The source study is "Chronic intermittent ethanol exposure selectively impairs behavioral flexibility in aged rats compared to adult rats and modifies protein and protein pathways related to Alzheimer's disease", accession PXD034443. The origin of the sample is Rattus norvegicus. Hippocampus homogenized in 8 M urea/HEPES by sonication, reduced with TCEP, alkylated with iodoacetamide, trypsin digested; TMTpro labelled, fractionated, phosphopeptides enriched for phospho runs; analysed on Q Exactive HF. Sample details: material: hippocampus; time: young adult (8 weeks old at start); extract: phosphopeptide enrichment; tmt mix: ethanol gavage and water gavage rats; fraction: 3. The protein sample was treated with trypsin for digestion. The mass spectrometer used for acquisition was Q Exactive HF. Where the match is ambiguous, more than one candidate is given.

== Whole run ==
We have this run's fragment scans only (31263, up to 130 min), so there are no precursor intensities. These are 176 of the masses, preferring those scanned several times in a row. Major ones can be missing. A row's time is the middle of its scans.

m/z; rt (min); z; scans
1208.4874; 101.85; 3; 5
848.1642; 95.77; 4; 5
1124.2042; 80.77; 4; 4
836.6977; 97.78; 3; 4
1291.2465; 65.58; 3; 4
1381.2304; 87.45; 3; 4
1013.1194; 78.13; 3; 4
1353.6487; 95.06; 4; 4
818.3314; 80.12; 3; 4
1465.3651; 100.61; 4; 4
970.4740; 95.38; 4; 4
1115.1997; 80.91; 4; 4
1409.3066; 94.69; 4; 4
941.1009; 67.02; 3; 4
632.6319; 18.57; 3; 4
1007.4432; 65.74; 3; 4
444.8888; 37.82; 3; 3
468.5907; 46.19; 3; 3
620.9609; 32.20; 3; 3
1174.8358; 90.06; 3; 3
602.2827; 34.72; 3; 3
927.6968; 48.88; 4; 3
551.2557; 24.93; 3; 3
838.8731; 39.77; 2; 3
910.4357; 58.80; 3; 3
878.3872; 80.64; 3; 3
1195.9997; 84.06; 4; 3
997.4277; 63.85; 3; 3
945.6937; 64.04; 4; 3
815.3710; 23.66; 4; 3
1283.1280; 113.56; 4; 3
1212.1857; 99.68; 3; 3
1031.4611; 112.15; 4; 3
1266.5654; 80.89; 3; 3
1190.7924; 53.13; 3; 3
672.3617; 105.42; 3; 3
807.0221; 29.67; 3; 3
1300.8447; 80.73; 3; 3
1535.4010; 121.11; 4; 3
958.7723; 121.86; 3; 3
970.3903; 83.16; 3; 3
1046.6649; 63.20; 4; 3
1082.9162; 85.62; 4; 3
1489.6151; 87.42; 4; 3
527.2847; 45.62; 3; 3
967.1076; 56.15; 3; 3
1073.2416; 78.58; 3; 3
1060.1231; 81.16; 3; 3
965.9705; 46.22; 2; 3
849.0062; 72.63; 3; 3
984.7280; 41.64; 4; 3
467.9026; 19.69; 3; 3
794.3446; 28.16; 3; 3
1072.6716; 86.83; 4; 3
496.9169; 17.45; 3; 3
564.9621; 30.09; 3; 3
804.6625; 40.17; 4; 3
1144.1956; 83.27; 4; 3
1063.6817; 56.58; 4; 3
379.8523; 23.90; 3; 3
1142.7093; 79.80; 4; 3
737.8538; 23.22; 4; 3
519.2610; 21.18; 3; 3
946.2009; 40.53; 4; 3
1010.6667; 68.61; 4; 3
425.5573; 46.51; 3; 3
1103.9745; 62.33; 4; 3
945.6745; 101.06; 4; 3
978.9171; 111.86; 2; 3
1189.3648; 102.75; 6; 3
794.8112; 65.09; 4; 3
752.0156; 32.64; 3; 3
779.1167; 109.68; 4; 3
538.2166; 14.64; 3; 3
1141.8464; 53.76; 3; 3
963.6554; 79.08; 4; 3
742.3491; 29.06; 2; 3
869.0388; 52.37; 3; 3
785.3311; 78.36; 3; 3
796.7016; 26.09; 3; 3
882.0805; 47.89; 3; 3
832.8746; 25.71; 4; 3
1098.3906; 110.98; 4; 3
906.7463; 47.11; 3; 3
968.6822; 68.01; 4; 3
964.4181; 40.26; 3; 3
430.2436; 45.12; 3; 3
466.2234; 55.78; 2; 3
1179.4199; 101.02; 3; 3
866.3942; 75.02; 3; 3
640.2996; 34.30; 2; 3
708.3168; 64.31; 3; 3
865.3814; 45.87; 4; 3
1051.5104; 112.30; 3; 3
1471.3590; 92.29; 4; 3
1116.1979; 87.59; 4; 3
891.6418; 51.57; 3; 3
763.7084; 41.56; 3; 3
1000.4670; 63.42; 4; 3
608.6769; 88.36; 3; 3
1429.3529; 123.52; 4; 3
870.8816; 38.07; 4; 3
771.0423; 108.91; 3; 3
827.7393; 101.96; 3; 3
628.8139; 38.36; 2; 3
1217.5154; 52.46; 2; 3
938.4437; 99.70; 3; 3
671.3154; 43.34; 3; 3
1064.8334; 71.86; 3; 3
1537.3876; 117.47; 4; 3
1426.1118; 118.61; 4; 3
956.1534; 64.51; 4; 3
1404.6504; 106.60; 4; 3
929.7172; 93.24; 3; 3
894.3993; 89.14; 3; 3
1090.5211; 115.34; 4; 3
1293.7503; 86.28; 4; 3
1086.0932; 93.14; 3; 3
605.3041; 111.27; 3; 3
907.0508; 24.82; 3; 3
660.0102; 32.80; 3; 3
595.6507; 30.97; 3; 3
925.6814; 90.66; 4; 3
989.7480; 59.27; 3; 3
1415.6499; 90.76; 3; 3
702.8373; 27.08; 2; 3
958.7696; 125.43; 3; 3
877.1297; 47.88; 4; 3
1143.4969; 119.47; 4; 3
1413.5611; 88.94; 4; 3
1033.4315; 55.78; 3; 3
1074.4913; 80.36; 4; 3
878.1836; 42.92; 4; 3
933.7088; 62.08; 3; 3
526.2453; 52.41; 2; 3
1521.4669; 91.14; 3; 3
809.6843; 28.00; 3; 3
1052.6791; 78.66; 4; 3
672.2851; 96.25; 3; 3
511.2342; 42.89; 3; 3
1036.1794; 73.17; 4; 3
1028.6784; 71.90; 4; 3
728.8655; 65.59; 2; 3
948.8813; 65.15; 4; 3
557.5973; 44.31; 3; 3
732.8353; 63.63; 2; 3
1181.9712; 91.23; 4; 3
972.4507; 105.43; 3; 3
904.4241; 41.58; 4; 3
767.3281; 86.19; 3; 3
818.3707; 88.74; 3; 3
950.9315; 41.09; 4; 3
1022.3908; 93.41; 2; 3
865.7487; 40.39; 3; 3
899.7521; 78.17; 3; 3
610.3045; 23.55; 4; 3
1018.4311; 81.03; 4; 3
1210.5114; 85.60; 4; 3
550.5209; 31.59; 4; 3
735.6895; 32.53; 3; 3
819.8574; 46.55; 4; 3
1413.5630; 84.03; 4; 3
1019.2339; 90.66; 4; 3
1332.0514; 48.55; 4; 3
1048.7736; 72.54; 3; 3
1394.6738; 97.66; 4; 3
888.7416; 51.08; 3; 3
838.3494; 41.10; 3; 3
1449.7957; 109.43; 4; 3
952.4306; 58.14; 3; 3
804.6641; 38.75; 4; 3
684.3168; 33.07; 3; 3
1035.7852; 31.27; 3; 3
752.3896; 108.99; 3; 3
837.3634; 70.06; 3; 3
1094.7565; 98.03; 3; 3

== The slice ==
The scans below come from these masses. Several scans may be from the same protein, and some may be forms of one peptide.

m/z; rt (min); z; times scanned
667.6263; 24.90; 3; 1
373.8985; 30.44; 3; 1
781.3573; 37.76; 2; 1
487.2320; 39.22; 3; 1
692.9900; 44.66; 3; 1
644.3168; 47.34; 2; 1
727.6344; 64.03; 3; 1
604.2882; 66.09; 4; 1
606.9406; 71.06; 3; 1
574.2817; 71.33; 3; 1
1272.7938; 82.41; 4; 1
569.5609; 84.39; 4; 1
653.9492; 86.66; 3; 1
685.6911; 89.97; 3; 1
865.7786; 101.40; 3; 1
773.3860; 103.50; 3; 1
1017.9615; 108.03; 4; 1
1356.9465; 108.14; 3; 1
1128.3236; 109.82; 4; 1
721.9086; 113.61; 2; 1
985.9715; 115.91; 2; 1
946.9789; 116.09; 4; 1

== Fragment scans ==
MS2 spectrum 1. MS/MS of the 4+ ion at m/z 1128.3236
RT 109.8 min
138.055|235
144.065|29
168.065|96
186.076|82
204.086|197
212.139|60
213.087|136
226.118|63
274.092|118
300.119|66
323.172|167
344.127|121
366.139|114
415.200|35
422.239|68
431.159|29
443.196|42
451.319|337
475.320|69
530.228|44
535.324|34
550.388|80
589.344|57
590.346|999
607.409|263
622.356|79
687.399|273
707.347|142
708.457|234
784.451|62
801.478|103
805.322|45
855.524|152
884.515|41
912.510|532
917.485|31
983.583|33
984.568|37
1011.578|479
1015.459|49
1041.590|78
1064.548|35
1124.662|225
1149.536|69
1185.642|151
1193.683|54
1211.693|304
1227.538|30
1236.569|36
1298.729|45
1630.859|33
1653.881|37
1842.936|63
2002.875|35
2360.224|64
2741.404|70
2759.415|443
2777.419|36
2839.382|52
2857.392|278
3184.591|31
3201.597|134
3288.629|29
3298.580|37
Peak assignments:
213.09 int. DP
226.12 int. PQ
300.12 int. SPD
323.17 int. PPQ
344.13 int. PDM
422.24 int. PPQV
431.16 int. SPDM
443.20 int. PDMV
451.32 y1
475.32 b2
535.32 int. PPQVL
550.39 y2
590.35 b3
607.41 y3
622.36 int. PPQVLS
687.40 b4
708.46 y4
784.45 b5
855.52 y5
884.52 a6
912.51 b6
983.58 a7
984.57 y6
1011.58 b7
1041.59 y7
1124.66 b8
1185.64 y9
1193.68 b9-18
1211.69 b9
1298.73 y10
1630.86 y14
1653.88 b13
1842.94 y16
2360.22 b20-98
2759.42 y25-98
2839.38 y25-18
2857.39 y25
3201.60 y29-98
3288.63 y30-98
Leading candidate: [TMTpro]-GIDPPQVLSPDMVPPSERGT[Phospho]PIPDSSSALGSGEFTGVK[TMTpro] (prob. 0.65); else [TMTpro]-GIDPPQVLSPDMVPPS[Phospho]ERGTPIPDSSSALGSGEFTGVK[TMTpro] (prob. 0.30)
Source protein: Epidermal growth factor receptor substrate 15-like 1 (Eps15l1, A0A8I6A726)

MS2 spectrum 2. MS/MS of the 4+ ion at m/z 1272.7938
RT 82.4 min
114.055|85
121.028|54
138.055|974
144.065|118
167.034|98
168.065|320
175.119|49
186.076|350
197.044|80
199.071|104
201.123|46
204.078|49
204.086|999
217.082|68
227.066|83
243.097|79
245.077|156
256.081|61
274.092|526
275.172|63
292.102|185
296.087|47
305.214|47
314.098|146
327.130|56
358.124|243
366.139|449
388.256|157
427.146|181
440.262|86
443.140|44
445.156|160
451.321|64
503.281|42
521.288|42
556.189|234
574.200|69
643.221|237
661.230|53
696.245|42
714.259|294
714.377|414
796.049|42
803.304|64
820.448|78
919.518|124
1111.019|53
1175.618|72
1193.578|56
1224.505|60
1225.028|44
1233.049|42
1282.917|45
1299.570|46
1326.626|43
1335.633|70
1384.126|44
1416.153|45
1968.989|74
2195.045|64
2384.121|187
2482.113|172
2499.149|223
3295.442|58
Peak assignments: no ion series assigned
Leading candidate: unidentified

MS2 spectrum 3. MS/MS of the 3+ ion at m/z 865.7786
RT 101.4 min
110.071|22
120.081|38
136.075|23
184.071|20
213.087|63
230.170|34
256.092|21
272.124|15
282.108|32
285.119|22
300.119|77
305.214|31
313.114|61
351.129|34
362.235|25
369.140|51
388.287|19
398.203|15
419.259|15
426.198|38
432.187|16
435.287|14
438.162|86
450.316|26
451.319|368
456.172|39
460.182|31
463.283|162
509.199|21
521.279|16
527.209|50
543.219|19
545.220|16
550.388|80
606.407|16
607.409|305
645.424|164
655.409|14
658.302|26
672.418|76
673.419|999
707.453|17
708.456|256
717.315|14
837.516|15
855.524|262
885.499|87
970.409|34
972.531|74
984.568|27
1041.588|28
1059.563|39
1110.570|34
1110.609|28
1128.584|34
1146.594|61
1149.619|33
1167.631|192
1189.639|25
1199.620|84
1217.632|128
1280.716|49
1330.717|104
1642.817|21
Peak assignments:
120.08 imm F
213.09 int. PD
282.11 int. PDS-18
300.12 int. PDS
305.21 cleaved tag
362.24 b1
419.26 y5-18^2+
435.29 a2
451.32 y1
463.28 b2
545.22 int. PDSSSA
550.39 y2
607.41 y3
645.42 a4
655.41 b4-18
673.42 b4
708.46 y4
837.52 y5-18
855.52 y5
885.50 b6
972.53 b7
984.57 y6
1041.59 y7
1059.56 b8
1110.61 y8-98
1128.58 b9-18
1146.59 b9
1167.63 y9-98
1189.64 a10
1199.62 b10-18
1217.63 b10
1280.72 y10-98
1330.72 b11
1642.82 b15-98
Leading candidate: [TMTpro]-GTPIPDSSSALGS[Phospho]GEFTGVK[TMTpro] (prob. 0.99)
Source protein: Epidermal growth factor receptor substrate 15-like 1 (Eps15l1, A0A8I6A726)

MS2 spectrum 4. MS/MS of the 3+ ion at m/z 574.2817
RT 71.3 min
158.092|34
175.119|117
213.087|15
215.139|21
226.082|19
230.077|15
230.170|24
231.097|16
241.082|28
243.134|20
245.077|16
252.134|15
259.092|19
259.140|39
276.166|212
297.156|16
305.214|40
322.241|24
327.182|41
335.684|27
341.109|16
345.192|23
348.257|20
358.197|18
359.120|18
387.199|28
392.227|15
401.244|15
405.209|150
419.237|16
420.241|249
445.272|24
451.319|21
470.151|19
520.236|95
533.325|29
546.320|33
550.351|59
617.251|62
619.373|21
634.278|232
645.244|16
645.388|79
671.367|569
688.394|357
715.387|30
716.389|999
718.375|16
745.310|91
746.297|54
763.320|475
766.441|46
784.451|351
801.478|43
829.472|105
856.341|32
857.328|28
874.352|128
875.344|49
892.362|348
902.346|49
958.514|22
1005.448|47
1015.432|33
Peak assignments:
158.09 y1-17
175.12 y1
213.09 int. ET-18
215.14 int. LE-28
230.08 int. ND
231.10 int. ET
241.08 int. EE-18
243.13 int. LE
245.08 int. DE
259.09 int. EE
259.14 y2-17
276.17 y2
297.16 int. IS[Dehydrated]N
305.21 cleaved tag
341.11 int. END-18
359.12 int. END
387.20 y3-18
405.21 y3
420.24 b1
520.24 y4
533.33 b2
617.25 y5-17
634.28 y5
688.39 a4
716.39 b4
745.31 y6-18
746.30 y6-17
763.32 y6
801.48 a5
829.47 b5
874.35 y7-18
875.34 y7-17
892.36 y7
958.51 b6
1005.45 y8
Leading candidate: [TMTpro]-DIS[Dehydrated]NLEENDETR (prob. 0.90)
Source protein: Sodium-dependent neutral amino acid transporter SLC6A17 (Slc6a17, P31662)

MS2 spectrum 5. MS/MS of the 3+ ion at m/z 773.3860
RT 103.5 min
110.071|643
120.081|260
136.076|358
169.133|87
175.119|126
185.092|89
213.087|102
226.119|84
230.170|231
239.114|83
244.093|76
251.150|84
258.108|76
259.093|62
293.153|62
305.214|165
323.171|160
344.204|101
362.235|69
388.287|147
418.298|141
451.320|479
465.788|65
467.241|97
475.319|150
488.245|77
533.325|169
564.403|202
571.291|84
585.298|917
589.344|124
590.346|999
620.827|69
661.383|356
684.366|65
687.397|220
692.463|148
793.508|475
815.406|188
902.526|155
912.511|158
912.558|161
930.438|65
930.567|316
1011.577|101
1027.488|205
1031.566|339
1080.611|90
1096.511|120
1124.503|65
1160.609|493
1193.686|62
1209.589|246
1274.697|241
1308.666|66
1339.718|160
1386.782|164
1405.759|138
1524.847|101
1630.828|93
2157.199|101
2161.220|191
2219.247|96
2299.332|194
Peak assignments:
175.12 y1
293.15 y5^2+
305.21 cleaved tag
323.17 int. PPQ
362.24 b1
475.32 b2
488.25 y4
585.30 y5
590.35 b3
684.37 y6
687.40 b4
815.41 y7
912.51 b6
930.44 y8
1011.58 b7
1027.49 y9
1096.51 y10-98
1193.69 b9-98
1209.59 y11-98
1308.67 y12-98
1405.76 b11-98
1630.83 y15-98
Leading candidate: [TMTpro]-GIDPPQVLS[Phospho]PDMVPPSER (prob. 0.99)
Source protein: Epidermal growth factor receptor substrate 15-like 1 (Eps15l1, A0A8I6A726)

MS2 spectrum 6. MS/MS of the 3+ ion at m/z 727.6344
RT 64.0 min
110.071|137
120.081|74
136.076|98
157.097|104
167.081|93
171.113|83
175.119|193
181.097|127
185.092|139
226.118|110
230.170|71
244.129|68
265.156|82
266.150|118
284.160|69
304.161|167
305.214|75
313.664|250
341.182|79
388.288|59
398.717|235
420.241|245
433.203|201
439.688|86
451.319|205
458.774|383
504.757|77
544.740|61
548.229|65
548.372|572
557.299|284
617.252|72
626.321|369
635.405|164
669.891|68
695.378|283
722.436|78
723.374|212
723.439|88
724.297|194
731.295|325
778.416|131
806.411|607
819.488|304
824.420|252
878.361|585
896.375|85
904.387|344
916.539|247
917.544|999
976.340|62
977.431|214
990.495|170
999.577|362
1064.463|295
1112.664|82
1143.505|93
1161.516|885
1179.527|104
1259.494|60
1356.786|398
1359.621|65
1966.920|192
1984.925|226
Peak assignments:
110.07 imm H
120.08 imm F
157.10 int. PS-28
167.08 int. PS-18
175.12 y1
185.09 int. PS
266.15 int. PSV-18
284.16 int. PSV
304.16 y2
305.21 cleaved tag
313.66 b3-98^2+
420.24 b1
433.20 y3
439.69 y7-98^2+
504.76 b7-98^2+
544.74 b7-18^2+
548.23 y4
557.30 b2
617.25 y5-98
626.32 b3-98
723.37 b4-98
724.30 b3
731.30 y6-98
824.42 b5-98
878.36 y7-98
904.39 b5-18
976.34 y7
977.43 y8-98
1064.46 y9-98
1161.52 y10-98
1259.49 y10
1359.62 y12-98
Leading candidate: [TMTpro]-DHS[Phospho]PTPSVFNS[Phospho]DEER (prob. 0.99)
Source protein: Pre-mRNA 3'-end-processing factor FIP1 (Fip1l1, A0A8I6A5J2)

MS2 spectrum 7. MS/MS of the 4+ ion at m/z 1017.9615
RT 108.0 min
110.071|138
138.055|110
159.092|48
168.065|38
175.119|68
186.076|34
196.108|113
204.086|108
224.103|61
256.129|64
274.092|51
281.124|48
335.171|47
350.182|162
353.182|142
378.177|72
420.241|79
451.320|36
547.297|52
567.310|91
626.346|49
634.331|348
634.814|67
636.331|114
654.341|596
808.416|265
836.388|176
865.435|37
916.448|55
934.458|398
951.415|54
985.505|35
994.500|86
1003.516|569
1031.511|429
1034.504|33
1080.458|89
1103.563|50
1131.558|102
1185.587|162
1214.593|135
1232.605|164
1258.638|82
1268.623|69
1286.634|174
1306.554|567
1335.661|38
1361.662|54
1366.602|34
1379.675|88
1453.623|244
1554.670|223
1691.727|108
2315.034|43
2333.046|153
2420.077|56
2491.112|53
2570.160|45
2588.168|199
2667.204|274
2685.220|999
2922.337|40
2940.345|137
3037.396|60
Peak assignments:
110.07 imm H
159.09 imm W
175.12 y1
256.13 int. PGT
353.18 int. PPGT
420.24 b1
547.30 y4
567.31 b2
626.35 a3
634.33 y5
636.33 b3-18
654.34 b3
808.42 b5
836.39 y7
865.44 b6
934.46 b7-98
951.42 y8
1031.51 b8-98
1080.46 y9
1185.59 b10-98
1286.63 b11-98
1306.55 y11
1366.60 b11-18
1453.62 y12
1554.67 y13
1691.73 y14
2315.03 y20-18
2333.05 y20
2420.08 y21
2491.11 y22
2570.16 y23-18
2588.17 y23
2667.20 y24-18
2685.22 y24
2922.34 y27-18
2940.35 y27
3037.40 y28
Leading candidate: [TMTpro]-DFSPGGS[Phospho]PPGTPPASPLSSAWHTFPEEDSDSPQFR (prob. 0.99)
Source protein: TBC1 domain family member 4 (Tbc1d4, D3ZGN0)

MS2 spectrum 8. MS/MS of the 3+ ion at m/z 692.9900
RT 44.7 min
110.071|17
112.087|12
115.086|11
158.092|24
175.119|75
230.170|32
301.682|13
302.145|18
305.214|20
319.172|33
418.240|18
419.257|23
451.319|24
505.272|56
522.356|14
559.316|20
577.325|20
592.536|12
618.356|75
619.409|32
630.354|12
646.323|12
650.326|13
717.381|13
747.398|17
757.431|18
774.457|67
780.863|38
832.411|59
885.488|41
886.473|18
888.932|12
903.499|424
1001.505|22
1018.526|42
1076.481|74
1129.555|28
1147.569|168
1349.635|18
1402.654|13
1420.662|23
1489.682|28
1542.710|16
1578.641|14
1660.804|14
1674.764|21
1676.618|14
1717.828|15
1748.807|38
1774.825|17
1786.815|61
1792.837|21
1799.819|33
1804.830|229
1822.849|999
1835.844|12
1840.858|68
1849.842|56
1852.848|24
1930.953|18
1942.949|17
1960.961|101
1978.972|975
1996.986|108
Peak assignments:
112.09 imm R-17
158.09 y1-17
175.12 y1
302.15 y3-17
305.21 cleaved tag
319.17 y3
418.24 y4
419.26 b1
505.27 y5
559.32 b3-18
577.33 b3
618.36 y6
630.35 b4-18
717.38 b5-98
757.43 y7-17
774.46 y7
780.86 y15-98^2+
832.41 b6-98
885.49 y8-18
886.47 y8-17
903.50 y8
1001.51 y9-17
1018.53 y9
1076.48 b8-98
1129.56 y10-18
1147.57 y10
1402.65 y13-98
1489.68 y14-98
1660.80 b13-98
1717.83 b14-98
Leading candidate: [TMTpro]-NASAS[Phospho]DEDERLSVGSR (prob. 0.65); else [TMTpro]-NAS[Phospho]ASDEDERLSVGSR (prob. 0.30)
Source protein: LRR binding FLII interacting protein 1 (Lrrfip1, A0ABK0M8G1)

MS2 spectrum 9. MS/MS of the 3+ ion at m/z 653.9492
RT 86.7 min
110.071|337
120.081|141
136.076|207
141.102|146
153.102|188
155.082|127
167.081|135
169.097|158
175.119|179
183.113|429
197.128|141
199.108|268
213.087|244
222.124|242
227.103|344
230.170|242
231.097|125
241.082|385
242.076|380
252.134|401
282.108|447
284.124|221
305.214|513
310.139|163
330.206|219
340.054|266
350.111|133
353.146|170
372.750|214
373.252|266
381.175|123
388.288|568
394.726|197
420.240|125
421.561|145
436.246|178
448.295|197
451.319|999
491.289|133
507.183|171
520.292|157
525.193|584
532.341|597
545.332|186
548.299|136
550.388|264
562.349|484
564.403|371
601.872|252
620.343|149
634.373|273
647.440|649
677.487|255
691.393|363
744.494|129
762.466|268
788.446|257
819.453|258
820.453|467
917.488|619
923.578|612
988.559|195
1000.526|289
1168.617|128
Peak assignments: no ion series assigned
Leading candidate: no peptide assigned

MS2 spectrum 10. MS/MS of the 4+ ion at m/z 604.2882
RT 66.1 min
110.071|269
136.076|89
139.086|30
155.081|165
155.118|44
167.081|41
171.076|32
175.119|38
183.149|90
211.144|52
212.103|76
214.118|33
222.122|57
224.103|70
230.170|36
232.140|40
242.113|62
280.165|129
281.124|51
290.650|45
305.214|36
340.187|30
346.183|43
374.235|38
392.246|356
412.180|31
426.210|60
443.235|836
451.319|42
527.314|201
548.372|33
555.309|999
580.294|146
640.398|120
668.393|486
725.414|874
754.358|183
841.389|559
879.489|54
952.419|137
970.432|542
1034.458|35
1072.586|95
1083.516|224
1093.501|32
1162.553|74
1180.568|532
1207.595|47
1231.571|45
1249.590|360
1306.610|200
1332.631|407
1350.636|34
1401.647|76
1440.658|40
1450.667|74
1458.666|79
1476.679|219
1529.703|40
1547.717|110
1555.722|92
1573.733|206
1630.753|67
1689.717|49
Peak assignments:
110.07 imm H
136.08 imm Y
155.08 int. GP
175.12 y1
183.15 int. PL-28
211.14 int. PL
212.10 int. PN
222.12 y4^2+
224.10 int. PGS-18
232.14 y2
242.11 int. PGS
290.65 y5^2+
305.21 cleaved tag
340.19 int. PLE
346.18 y3
392.25 b1
426.21 y4-17
443.24 y4
527.31 a2
555.31 b2
580.29 y5
640.40 a3
668.39 b3
725.41 b4
754.36 y7
841.39 y8
879.49 b6
952.42 y9-18
970.43 y9
1083.52 y10
1162.55 y11-18
1180.57 y11
1249.59 y12-98
1350.64 y13-98
1555.72 b12-18
1573.73 b12
1689.72 y16
Leading candidate: [TMTpro]-SYLGPGSTS[Phospho]PLESSSHPNGR (prob. 0.90)
Source protein: Sodium-dependent neutral amino acid transporter SLC6A17 (Slc6a17, P31662)

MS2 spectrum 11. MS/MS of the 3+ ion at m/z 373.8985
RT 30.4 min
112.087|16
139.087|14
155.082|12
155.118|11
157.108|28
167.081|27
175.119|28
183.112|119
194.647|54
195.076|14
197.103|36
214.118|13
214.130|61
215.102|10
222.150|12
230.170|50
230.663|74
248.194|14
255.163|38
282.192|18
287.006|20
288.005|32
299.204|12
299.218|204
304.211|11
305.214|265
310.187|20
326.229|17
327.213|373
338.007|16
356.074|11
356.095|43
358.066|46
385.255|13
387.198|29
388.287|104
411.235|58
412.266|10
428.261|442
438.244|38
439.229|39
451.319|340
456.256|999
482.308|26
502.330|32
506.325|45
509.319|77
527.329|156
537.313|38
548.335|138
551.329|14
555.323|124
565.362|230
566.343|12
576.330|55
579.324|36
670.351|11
Peak assignments:
112.09 imm R-17
197.10 b2-17
214.12 int. VN
214.13 b2
299.22 a3
305.21 cleaved tag
310.19 b3-17
327.21 b3
428.26 a4
438.24 b4-18
439.23 b4-17
451.32 y1
456.26 b4
527.33 a5
537.31 b5-18
548.34 y2-17
555.32 b5
565.36 y2
Leading candidate: RGLEVNK[TMTpro] (prob. 0.99)
Source protein: Coronin-1A (Coro1a, Q91ZN1)

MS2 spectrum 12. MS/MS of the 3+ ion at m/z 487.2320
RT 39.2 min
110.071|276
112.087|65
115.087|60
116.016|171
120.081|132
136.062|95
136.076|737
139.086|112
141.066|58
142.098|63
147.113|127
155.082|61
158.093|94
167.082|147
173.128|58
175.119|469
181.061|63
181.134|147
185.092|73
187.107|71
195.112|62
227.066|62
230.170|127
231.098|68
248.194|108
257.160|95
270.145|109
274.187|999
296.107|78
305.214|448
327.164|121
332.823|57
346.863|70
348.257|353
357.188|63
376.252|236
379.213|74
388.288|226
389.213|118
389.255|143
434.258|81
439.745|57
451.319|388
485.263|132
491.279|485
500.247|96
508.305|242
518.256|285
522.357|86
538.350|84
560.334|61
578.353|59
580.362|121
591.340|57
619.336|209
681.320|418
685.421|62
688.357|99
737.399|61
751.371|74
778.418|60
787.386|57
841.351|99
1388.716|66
Peak assignments:
112.09 imm R-17
136.08 imm Y
158.09 y1-17
175.12 y1
195.11 y3^2+
257.16 y2-17
274.19 y2
305.21 cleaved tag
348.26 a1
376.25 b1
389.21 y3
491.28 b2
500.25 y4-18
518.26 y4
591.34 a3
619.34 b3
681.32 y5
841.35 y6
Leading candidate: [TMTpro]-ADQC[Carbamidomethyl]YEDVR (prob. 0.99)
Source protein: Coronin-1A (Coro1a, Q91ZN1)

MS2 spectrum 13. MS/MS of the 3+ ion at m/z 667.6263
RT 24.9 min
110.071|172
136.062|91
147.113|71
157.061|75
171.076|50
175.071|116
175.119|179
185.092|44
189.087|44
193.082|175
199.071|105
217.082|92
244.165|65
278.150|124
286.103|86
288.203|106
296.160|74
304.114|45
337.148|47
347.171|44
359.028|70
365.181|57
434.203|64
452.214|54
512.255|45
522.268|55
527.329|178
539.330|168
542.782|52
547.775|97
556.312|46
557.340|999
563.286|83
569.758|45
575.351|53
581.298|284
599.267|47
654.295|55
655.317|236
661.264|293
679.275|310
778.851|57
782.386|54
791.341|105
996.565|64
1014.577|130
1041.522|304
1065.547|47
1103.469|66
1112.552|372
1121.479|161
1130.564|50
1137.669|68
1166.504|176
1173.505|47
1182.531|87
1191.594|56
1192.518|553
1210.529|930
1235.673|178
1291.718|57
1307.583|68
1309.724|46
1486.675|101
Peak assignments:
175.07 y2-18
193.08 y2
278.15 int. PPT-18
296.16 int. PPT
304.11 y3-18
599.27 int. PPTSSE
654.30 b8^2+
791.34 y8
1041.52 b6-98
1112.55 b7-98
1121.48 b6-18
1182.53 a7
1192.52 b7-18
1210.53 b7
1307.58 b8
Leading candidate: [TMTpro]-RRSS[Phospho]S[Phospho]TAPPTSSESS (prob. 0.15); else [TMTpro]-RRS[Phospho]S[Phospho]STAPPTSSESS (prob. 0.10); else [TMTpro]-RRS[Phospho]SS[Phospho]TAPPTSSESS (prob. 0.10); else something else (prob. 0.65)
Source protein: Potassium calcium-activated channel subfamily N member 2 (Kcnn2, A0ABK0L8C0), if the peptide is right

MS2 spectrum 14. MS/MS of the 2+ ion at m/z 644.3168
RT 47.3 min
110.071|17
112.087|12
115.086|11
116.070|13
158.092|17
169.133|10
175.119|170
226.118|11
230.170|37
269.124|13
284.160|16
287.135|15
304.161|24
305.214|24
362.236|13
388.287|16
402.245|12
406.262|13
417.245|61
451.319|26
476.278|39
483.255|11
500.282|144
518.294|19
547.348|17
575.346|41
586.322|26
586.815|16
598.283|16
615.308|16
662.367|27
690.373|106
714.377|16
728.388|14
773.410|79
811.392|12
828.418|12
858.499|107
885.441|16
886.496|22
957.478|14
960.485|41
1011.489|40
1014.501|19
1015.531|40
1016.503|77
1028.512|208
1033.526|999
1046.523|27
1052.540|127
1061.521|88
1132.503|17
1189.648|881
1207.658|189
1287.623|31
Peak assignments:
112.09 imm R-17
158.09 y1-17
175.12 y1
287.14 y2-17
304.16 y2
305.21 cleaved tag
362.24 b1
417.25 y3
476.28 b2
500.28 y4-98
547.35 a3
575.35 b3
615.31 y5-98
690.37 b4
714.38 y6-98
773.41 b5-98
828.42 y7-98
886.50 b6-98
1015.53 b7-98
1287.62 precursor
Leading candidate: [TMTpro]-GNVDT[Phospho]LER (prob. 0.99)
Source protein: Isoform 4 of Calcium-activated potassium channel subunit alpha-1 (Kcnma1, Q62976-8) (or a close relative)

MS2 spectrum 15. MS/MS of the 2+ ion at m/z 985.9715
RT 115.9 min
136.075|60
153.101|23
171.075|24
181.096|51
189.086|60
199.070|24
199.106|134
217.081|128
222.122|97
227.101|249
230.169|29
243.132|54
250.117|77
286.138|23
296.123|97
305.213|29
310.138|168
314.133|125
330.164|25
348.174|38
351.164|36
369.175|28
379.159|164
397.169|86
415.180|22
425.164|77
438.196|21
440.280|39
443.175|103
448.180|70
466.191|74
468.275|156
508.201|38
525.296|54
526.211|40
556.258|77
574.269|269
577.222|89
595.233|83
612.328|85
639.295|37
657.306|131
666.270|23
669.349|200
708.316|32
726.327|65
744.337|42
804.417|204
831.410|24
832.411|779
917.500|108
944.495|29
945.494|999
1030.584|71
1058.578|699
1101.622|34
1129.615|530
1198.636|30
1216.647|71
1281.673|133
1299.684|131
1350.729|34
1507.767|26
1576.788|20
Peak assignments:
136.08 imm Y
189.09 int. ES-28
199.07 int. ES-18
199.11 int. PE-28
217.08 int. ES
227.10 int. PE
243.13 y2-18
296.12 int. PES-18
305.21 cleaved tag
314.13 int. PES
330.16 y3-18
348.17 y3
440.28 a1
443.18 int. PESE
468.28 b1
525.30 b2
556.26 y5-18
574.27 y5
612.33 b3
657.31 y6-98
669.35 b4
744.34 y7-98
804.42 a5
832.41 b5
917.50 a6
945.49 b6
1030.58 a7
1058.58 b7
1101.62 a8
1129.62 b8
1198.64 b9-18
1216.65 b9
1299.68 b10-98
Leading candidate: [TMTpro]-YGSGYLLAST[Phospho]PESEL (prob. 0.99)
Source protein: Sodium-dependent neutral amino acid transporter SLC6A17 (Slc6a17, P31662)

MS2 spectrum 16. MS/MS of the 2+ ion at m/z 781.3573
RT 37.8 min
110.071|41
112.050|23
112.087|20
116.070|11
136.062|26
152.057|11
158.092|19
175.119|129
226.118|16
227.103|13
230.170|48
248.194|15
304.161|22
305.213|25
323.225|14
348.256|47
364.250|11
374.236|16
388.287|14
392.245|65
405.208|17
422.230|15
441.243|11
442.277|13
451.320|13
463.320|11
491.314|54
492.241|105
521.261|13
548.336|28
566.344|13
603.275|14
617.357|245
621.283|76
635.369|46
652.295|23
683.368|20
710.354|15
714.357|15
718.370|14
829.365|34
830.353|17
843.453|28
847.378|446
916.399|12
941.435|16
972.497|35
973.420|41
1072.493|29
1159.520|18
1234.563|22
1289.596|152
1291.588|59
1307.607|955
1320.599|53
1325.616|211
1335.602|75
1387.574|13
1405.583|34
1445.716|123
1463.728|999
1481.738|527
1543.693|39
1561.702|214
Peak assignments:
112.09 imm R-17
158.09 y1-17
175.12 y1
304.16 y2
305.21 cleaved tag
364.25 a1
392.25 b1
405.21 y3
463.32 a2
491.31 b2
492.24 y4
548.34 b3
603.28 y5-18
617.36 b4-98
621.28 y5
829.37 y7-18
830.35 y7-17
843.45 b6-98
847.38 y7
916.40 y8-98
941.44 b6
972.50 b7-98
973.42 y9-98
1072.49 y10-98
1561.70 precursor
Leading candidate: [TMTpro]-SVGS[Phospho]PEESTER (prob. 0.99)
Source protein: Nuclear receptor coactivator 7 (Ncoa7, F1LWN1)

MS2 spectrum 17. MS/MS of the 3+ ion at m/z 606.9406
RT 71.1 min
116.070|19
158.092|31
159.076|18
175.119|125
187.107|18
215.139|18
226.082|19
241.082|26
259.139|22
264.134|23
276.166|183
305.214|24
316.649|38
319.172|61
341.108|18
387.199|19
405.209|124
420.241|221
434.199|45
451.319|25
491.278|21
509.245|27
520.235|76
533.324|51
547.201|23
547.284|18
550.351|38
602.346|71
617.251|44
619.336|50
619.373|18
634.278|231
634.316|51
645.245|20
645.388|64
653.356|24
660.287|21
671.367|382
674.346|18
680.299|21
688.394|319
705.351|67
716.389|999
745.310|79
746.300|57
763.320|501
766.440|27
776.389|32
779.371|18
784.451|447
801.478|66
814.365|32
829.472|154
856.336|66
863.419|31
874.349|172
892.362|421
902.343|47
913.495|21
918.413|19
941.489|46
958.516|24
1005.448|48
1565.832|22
Against scan 4, this peptide measures about 97.98 Da heavier. The peaks in common include that scan's y1, y2, y3, y4, y5, y6, y7 and y8. Moved by the same mass: that scan's b4 to 814.37.
Peak assignments:
158.09 y1-17
175.12 y1
259.14 y2-17
276.17 y2
305.21 cleaved tag
387.20 y3-18
405.21 y3
420.24 b1
520.24 y4
533.32 b2
602.35 b3-98
617.25 y5-17
634.28 y5
716.39 b4-98
745.31 y6-18
746.30 y6-17
763.32 y6
814.37 b4
829.47 b5-98
874.35 y7-18
892.36 y7
958.52 b6-98
1005.45 y8
Leading candidate: [TMTpro]-DIS[Phospho]NLEENDETR (prob. 0.99)
Source protein: Sodium-dependent neutral amino acid transporter SLC6A17 (Slc6a17, P31662)

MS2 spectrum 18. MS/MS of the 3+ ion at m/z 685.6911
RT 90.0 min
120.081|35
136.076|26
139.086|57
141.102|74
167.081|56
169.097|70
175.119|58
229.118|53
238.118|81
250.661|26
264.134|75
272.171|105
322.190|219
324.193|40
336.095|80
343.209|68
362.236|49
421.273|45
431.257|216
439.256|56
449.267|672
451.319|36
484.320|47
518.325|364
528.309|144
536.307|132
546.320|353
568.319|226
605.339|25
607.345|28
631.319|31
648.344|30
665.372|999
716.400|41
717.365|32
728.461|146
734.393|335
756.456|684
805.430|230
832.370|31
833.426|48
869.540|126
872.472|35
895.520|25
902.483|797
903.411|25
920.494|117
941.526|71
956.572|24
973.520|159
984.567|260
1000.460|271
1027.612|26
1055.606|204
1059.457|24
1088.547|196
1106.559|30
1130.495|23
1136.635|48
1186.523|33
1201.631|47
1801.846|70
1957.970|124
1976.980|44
Peak assignments:
141.10 int. AP-28
169.10 int. AP
175.12 y1
229.12 int. LD
272.17 y2
336.10 int. PAS[Phospho]
343.21 y3
362.24 b1
421.27 a2
431.26 b2-18
439.26 int. PLLD
449.27 b2
518.33 a3
528.31 b3-18
536.31 int. PPLLD
546.32 b3
568.32 y5
607.35 int. PPLLDA
648.34 y6-17
665.37 y6
728.46 a5
734.39 y7-98
756.46 b5
805.43 y8-98
832.37 y7
869.54 b6
902.48 y9-98
903.41 y8
956.57 a7
973.52 y10-98
984.57 b7
1000.46 y9
1027.61 a8
1055.61 b8
1088.55 y11-98
1186.52 y11
1201.63 y12-98
Leading candidate: [TMTpro]-GSPPLLDAPAS[Phospho]PPQAPR (prob. 0.99)
Source protein: Membrane-associated phosphatidylinositol transfer protein 3 (Pitpnm3, M0RDK4)

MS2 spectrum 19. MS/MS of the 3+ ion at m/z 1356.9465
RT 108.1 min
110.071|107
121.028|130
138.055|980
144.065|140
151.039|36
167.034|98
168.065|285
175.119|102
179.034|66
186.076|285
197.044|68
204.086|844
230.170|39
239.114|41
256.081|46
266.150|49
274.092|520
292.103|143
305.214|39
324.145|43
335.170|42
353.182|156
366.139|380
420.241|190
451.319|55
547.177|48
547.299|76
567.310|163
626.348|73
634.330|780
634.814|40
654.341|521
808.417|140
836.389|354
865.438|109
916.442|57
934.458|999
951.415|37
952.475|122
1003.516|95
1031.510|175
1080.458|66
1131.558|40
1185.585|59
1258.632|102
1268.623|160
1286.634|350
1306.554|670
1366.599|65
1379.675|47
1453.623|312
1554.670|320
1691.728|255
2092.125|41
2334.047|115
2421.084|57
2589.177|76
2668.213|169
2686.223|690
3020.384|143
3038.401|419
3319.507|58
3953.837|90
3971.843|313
The same neutral mass as scan 7, at another charge and at about the same time. Recurring here: scan 7's y5, y7, y8, y9, y11, y12, y13 and y14.
Peak assignments:
110.07 imm H
175.12 y1
239.11 int. HT
266.15 int. PPA
305.21 cleaved tag
324.15 int. WH
353.18 int. PPGT
420.24 b1
547.30 y4
567.31 b2
626.35 a3
634.33 y5
654.34 b3
808.42 b5
836.39 y7
865.44 b6
934.46 b7-98
951.42 y8
1031.51 b8-98
1080.46 y9
1185.59 b10-98
1286.63 b11-98
1306.55 y11
1366.60 b11-18
1453.62 y12
1554.67 y13
1691.73 y14
2668.21 y24-17
Leading candidate: [TMTpro]-DFSPGGS[Phospho]PPGTPPASPLSSAWHTFPEEDSDSPQFR (prob. 0.80); else [TMTpro]-DFSPGGSPPGT[Phospho]PPASPLSSAWHTFPEEDSDSPQFR (prob. 0.15)
Source protein: TBC1 domain family member 4 (Tbc1d4, D3ZGN0)

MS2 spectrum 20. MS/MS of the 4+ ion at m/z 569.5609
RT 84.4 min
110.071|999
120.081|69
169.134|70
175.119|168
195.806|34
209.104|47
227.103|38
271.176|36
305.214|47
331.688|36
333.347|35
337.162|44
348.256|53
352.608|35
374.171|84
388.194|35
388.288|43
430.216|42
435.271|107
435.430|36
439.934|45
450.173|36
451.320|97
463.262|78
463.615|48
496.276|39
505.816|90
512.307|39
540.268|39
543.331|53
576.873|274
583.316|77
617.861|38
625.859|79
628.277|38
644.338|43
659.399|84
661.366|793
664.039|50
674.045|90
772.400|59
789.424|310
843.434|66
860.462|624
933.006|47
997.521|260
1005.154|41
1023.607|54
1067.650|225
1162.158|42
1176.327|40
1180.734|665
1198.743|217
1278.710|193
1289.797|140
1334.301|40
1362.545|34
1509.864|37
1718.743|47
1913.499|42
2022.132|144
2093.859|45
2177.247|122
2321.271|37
Peak assignments:
110.07 imm H
120.08 imm F
175.12 y1
209.10 int. HA
227.10 int. PE
271.18 y2-17
305.21 cleaved tag
337.16 int. HAQ
374.17 int. PEF
435.27 y3
496.28 b8^3+
505.82 b4-98^2+
583.32 b5^2+
644.34 y5-17
659.40 b7-98^2+
661.37 y5
772.40 y6-17
789.42 y6
843.43 y7-17
860.46 y7
997.52 y8
1067.65 b5-98
1180.73 b6-98
1278.71 b6
Leading candidate: [TMTpro]-K[TMTpro]GS[Phospho]FGLHAQPEFLR (prob. 0.99)
Source protein: Membrane-associated phosphatidylinositol transfer protein 3 (Pitpnm3, M0RDK4)

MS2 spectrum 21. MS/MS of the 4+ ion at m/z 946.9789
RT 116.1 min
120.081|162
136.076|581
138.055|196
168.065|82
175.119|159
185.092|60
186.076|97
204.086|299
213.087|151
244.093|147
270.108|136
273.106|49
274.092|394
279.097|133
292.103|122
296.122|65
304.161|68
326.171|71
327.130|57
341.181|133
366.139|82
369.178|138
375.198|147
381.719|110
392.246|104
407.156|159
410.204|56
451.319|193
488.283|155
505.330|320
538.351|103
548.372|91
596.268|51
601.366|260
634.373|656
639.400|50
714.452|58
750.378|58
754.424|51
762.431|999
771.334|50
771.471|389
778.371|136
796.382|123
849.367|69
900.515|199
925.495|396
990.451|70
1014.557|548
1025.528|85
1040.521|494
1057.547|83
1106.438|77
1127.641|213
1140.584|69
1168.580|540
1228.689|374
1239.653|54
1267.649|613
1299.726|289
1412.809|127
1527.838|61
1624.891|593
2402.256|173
Peak assignments:
136.08 imm Y
175.12 y1
185.09 int. PD-28
213.09 int. PD
244.09 int. DQ
270.11 int. PDG
279.10 int. YD
304.16 y2
326.17 int. LPD
369.18 int. VPDG
375.20 y3
392.25 b1
407.16 int. QYD
488.28 y4
505.33 b2
601.37 y5
634.37 b3
714.45 y6
762.43 b4
771.47 y7
900.52 y8
925.50 b5
1014.56 y9
1040.52 b6
1127.64 y10
1140.58 a7
1168.58 b7
1228.69 y11
1239.65 a8
1267.65 b8
1299.73 y12
1412.81 y13
1527.84 y14
1624.89 y15
Leading candidate: [TMTpro]-SLEQYDQVPDGVS[Phospho]GTSLPDLATLNEGILLAER (prob. 0.45); else [TMTpro]-SLEQYDQVPDGVSGTS[Phospho]LPDLATLNEGILLAER (prob. 0.35); else [TMTpro]-SLEQYDQVPDGVSGT[Phospho]SLPDLATLNEGILLAER (prob. 0.15)
Source protein: Epidermal growth factor receptor substrate 15-like 1 (Eps15l1, A0A8I6A726)

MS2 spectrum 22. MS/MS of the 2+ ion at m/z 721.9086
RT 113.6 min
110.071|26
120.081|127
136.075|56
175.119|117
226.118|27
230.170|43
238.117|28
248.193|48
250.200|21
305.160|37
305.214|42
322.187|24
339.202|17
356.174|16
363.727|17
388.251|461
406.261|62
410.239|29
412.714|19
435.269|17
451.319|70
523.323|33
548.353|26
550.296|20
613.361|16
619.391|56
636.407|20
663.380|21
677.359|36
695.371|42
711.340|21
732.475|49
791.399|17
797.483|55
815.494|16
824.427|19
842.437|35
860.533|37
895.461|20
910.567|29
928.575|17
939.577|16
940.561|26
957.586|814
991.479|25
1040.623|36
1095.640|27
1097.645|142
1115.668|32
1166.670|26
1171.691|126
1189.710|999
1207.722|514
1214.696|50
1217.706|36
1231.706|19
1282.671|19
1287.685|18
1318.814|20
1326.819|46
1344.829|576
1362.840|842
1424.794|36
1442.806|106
Peak assignments:
120.08 imm F
175.12 y1
305.16 y2-17
305.21 cleaved tag
322.19 y2
339.20 int. PQL
410.24 int. PQLA
435.27 y3
523.32 int. PQLAL
548.35 y4
613.36 b3-98
619.39 y5
636.41 int. PQLALI
711.34 b3
732.48 y6
797.48 b5-98
824.43 b4
860.53 y7
895.46 b5
910.57 b6-98
940.56 y8-17
957.59 y8
1442.81 precursor
Leading candidate: [TMTpro]-T[Phospho]PQLALIFR (prob. 0.99)
Source protein: a variant or close relative of Guanine deaminase (Gda, Q9WTT6)

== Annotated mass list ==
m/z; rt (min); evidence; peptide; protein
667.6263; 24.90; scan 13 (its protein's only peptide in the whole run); [TMTpro]-RRSS[Phospho]S[Phospho]TAPPTSSESS (only a guess); Kcnn2, if the peptide is right (rests on one peptide)
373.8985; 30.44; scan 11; RGLEVNK[TMTpro]; Coro1a
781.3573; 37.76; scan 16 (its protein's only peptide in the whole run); [TMTpro]-SVGS[Phospho]PEESTER; Ncoa7 (rests on one peptide)
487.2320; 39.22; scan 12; [TMTpro]-ADQC[Carbamidomethyl]YEDVR; Coro1a
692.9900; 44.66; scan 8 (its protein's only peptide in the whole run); [TMTpro]-NASAS[Phospho]DEDERLSVGSR (site uncertain); Lrrfip1 (rests on one peptide)
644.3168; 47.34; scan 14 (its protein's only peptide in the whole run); [TMTpro]-GNVDT[Phospho]LER; Kcnma1 (or a close relative) (rests on one peptide)
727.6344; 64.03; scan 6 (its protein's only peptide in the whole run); [TMTpro]-DHS[Phospho]PTPSVFNS[Phospho]DEER; Fip1l1 (rests on one peptide)
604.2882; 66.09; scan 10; [TMTpro]-SYLGPGSTS[Phospho]PLESSSHPNGR; Slc6a17
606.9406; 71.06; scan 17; [TMTpro]-DIS[Phospho]NLEENDETR; Slc6a17
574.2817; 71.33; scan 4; [TMTpro]-DIS[Dehydrated]NLEENDETR; Slc6a17
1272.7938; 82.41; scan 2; not assigned; -
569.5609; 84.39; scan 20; [TMTpro]-K[TMTpro]GS[Phospho]FGLHAQPEFLR; Pitpnm3
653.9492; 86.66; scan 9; not assigned; -
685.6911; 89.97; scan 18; [TMTpro]-GSPPLLDAPAS[Phospho]PPQAPR; Pitpnm3
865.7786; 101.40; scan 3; [TMTpro]-GTPIPDSSSALGS[Phospho]GEFTGVK[TMTpro]; Eps15l1
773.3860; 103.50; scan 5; [TMTpro]-GIDPPQVLS[Phospho]PDMVPPSER; Eps15l1
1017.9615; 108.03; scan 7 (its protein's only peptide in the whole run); [TMTpro]-DFSPGGS[Phospho]PPGTPPASPLSSAWHTFPEEDSDSPQFR; Tbc1d4 (rests on one peptide)
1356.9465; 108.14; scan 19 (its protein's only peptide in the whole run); [TMTpro]-DFSPGGS[Phospho]PPGTPPASPLSSAWHTFPEEDSDSPQFR (site uncertain); Tbc1d4 (rests on one peptide)
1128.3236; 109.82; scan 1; [TMTpro]-GIDPPQVLSPDMVPPSERGT[Phospho]PIPDSSSALGSGEFTGVK[TMTpro] (site uncertain); Eps15l1
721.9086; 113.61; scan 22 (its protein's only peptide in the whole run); [TMTpro]-T[Phospho]PQLALIFR; a variant or close relative of Gda (rests on one peptide)
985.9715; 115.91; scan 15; [TMTpro]-YGSGYLLAST[Phospho]PESEL; Slc6a17
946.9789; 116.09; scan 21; [TMTpro]-SLEQYDQVPDGVS[Phospho]GTSLPDLATLNEGILLAER (site uncertain); Eps15l1

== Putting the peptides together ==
- Scans 1, 3, 5 and 21: 4 peptides of Epidermal growth factor receptor substrate 15-like 1 (Eps15l1, A0A8I6A726). These scans cover residues 347-384 and 560-591 of its 925 residues.
- Scans 4, 10, 15 and 17: 3 peptides of Sodium-dependent neutral amino acid transporter SLC6A17 (Slc6a17, P31662). These scans cover residues 663-674 and 693-727 of its 727 residues.
- Scans 11 and 12: 2 peptides of Coronin-1A (Coro1a, Q91ZN1). These scans cover residues 21-29 and 325-331 of its 461 residues.
- Scans 18 and 20: 2 peptides of Membrane-associated phosphatidylinositol transfer protein 3 (Pitpnm3, M0RDK4). These scans cover residues 494-510 and 905-918 of its 974 residues.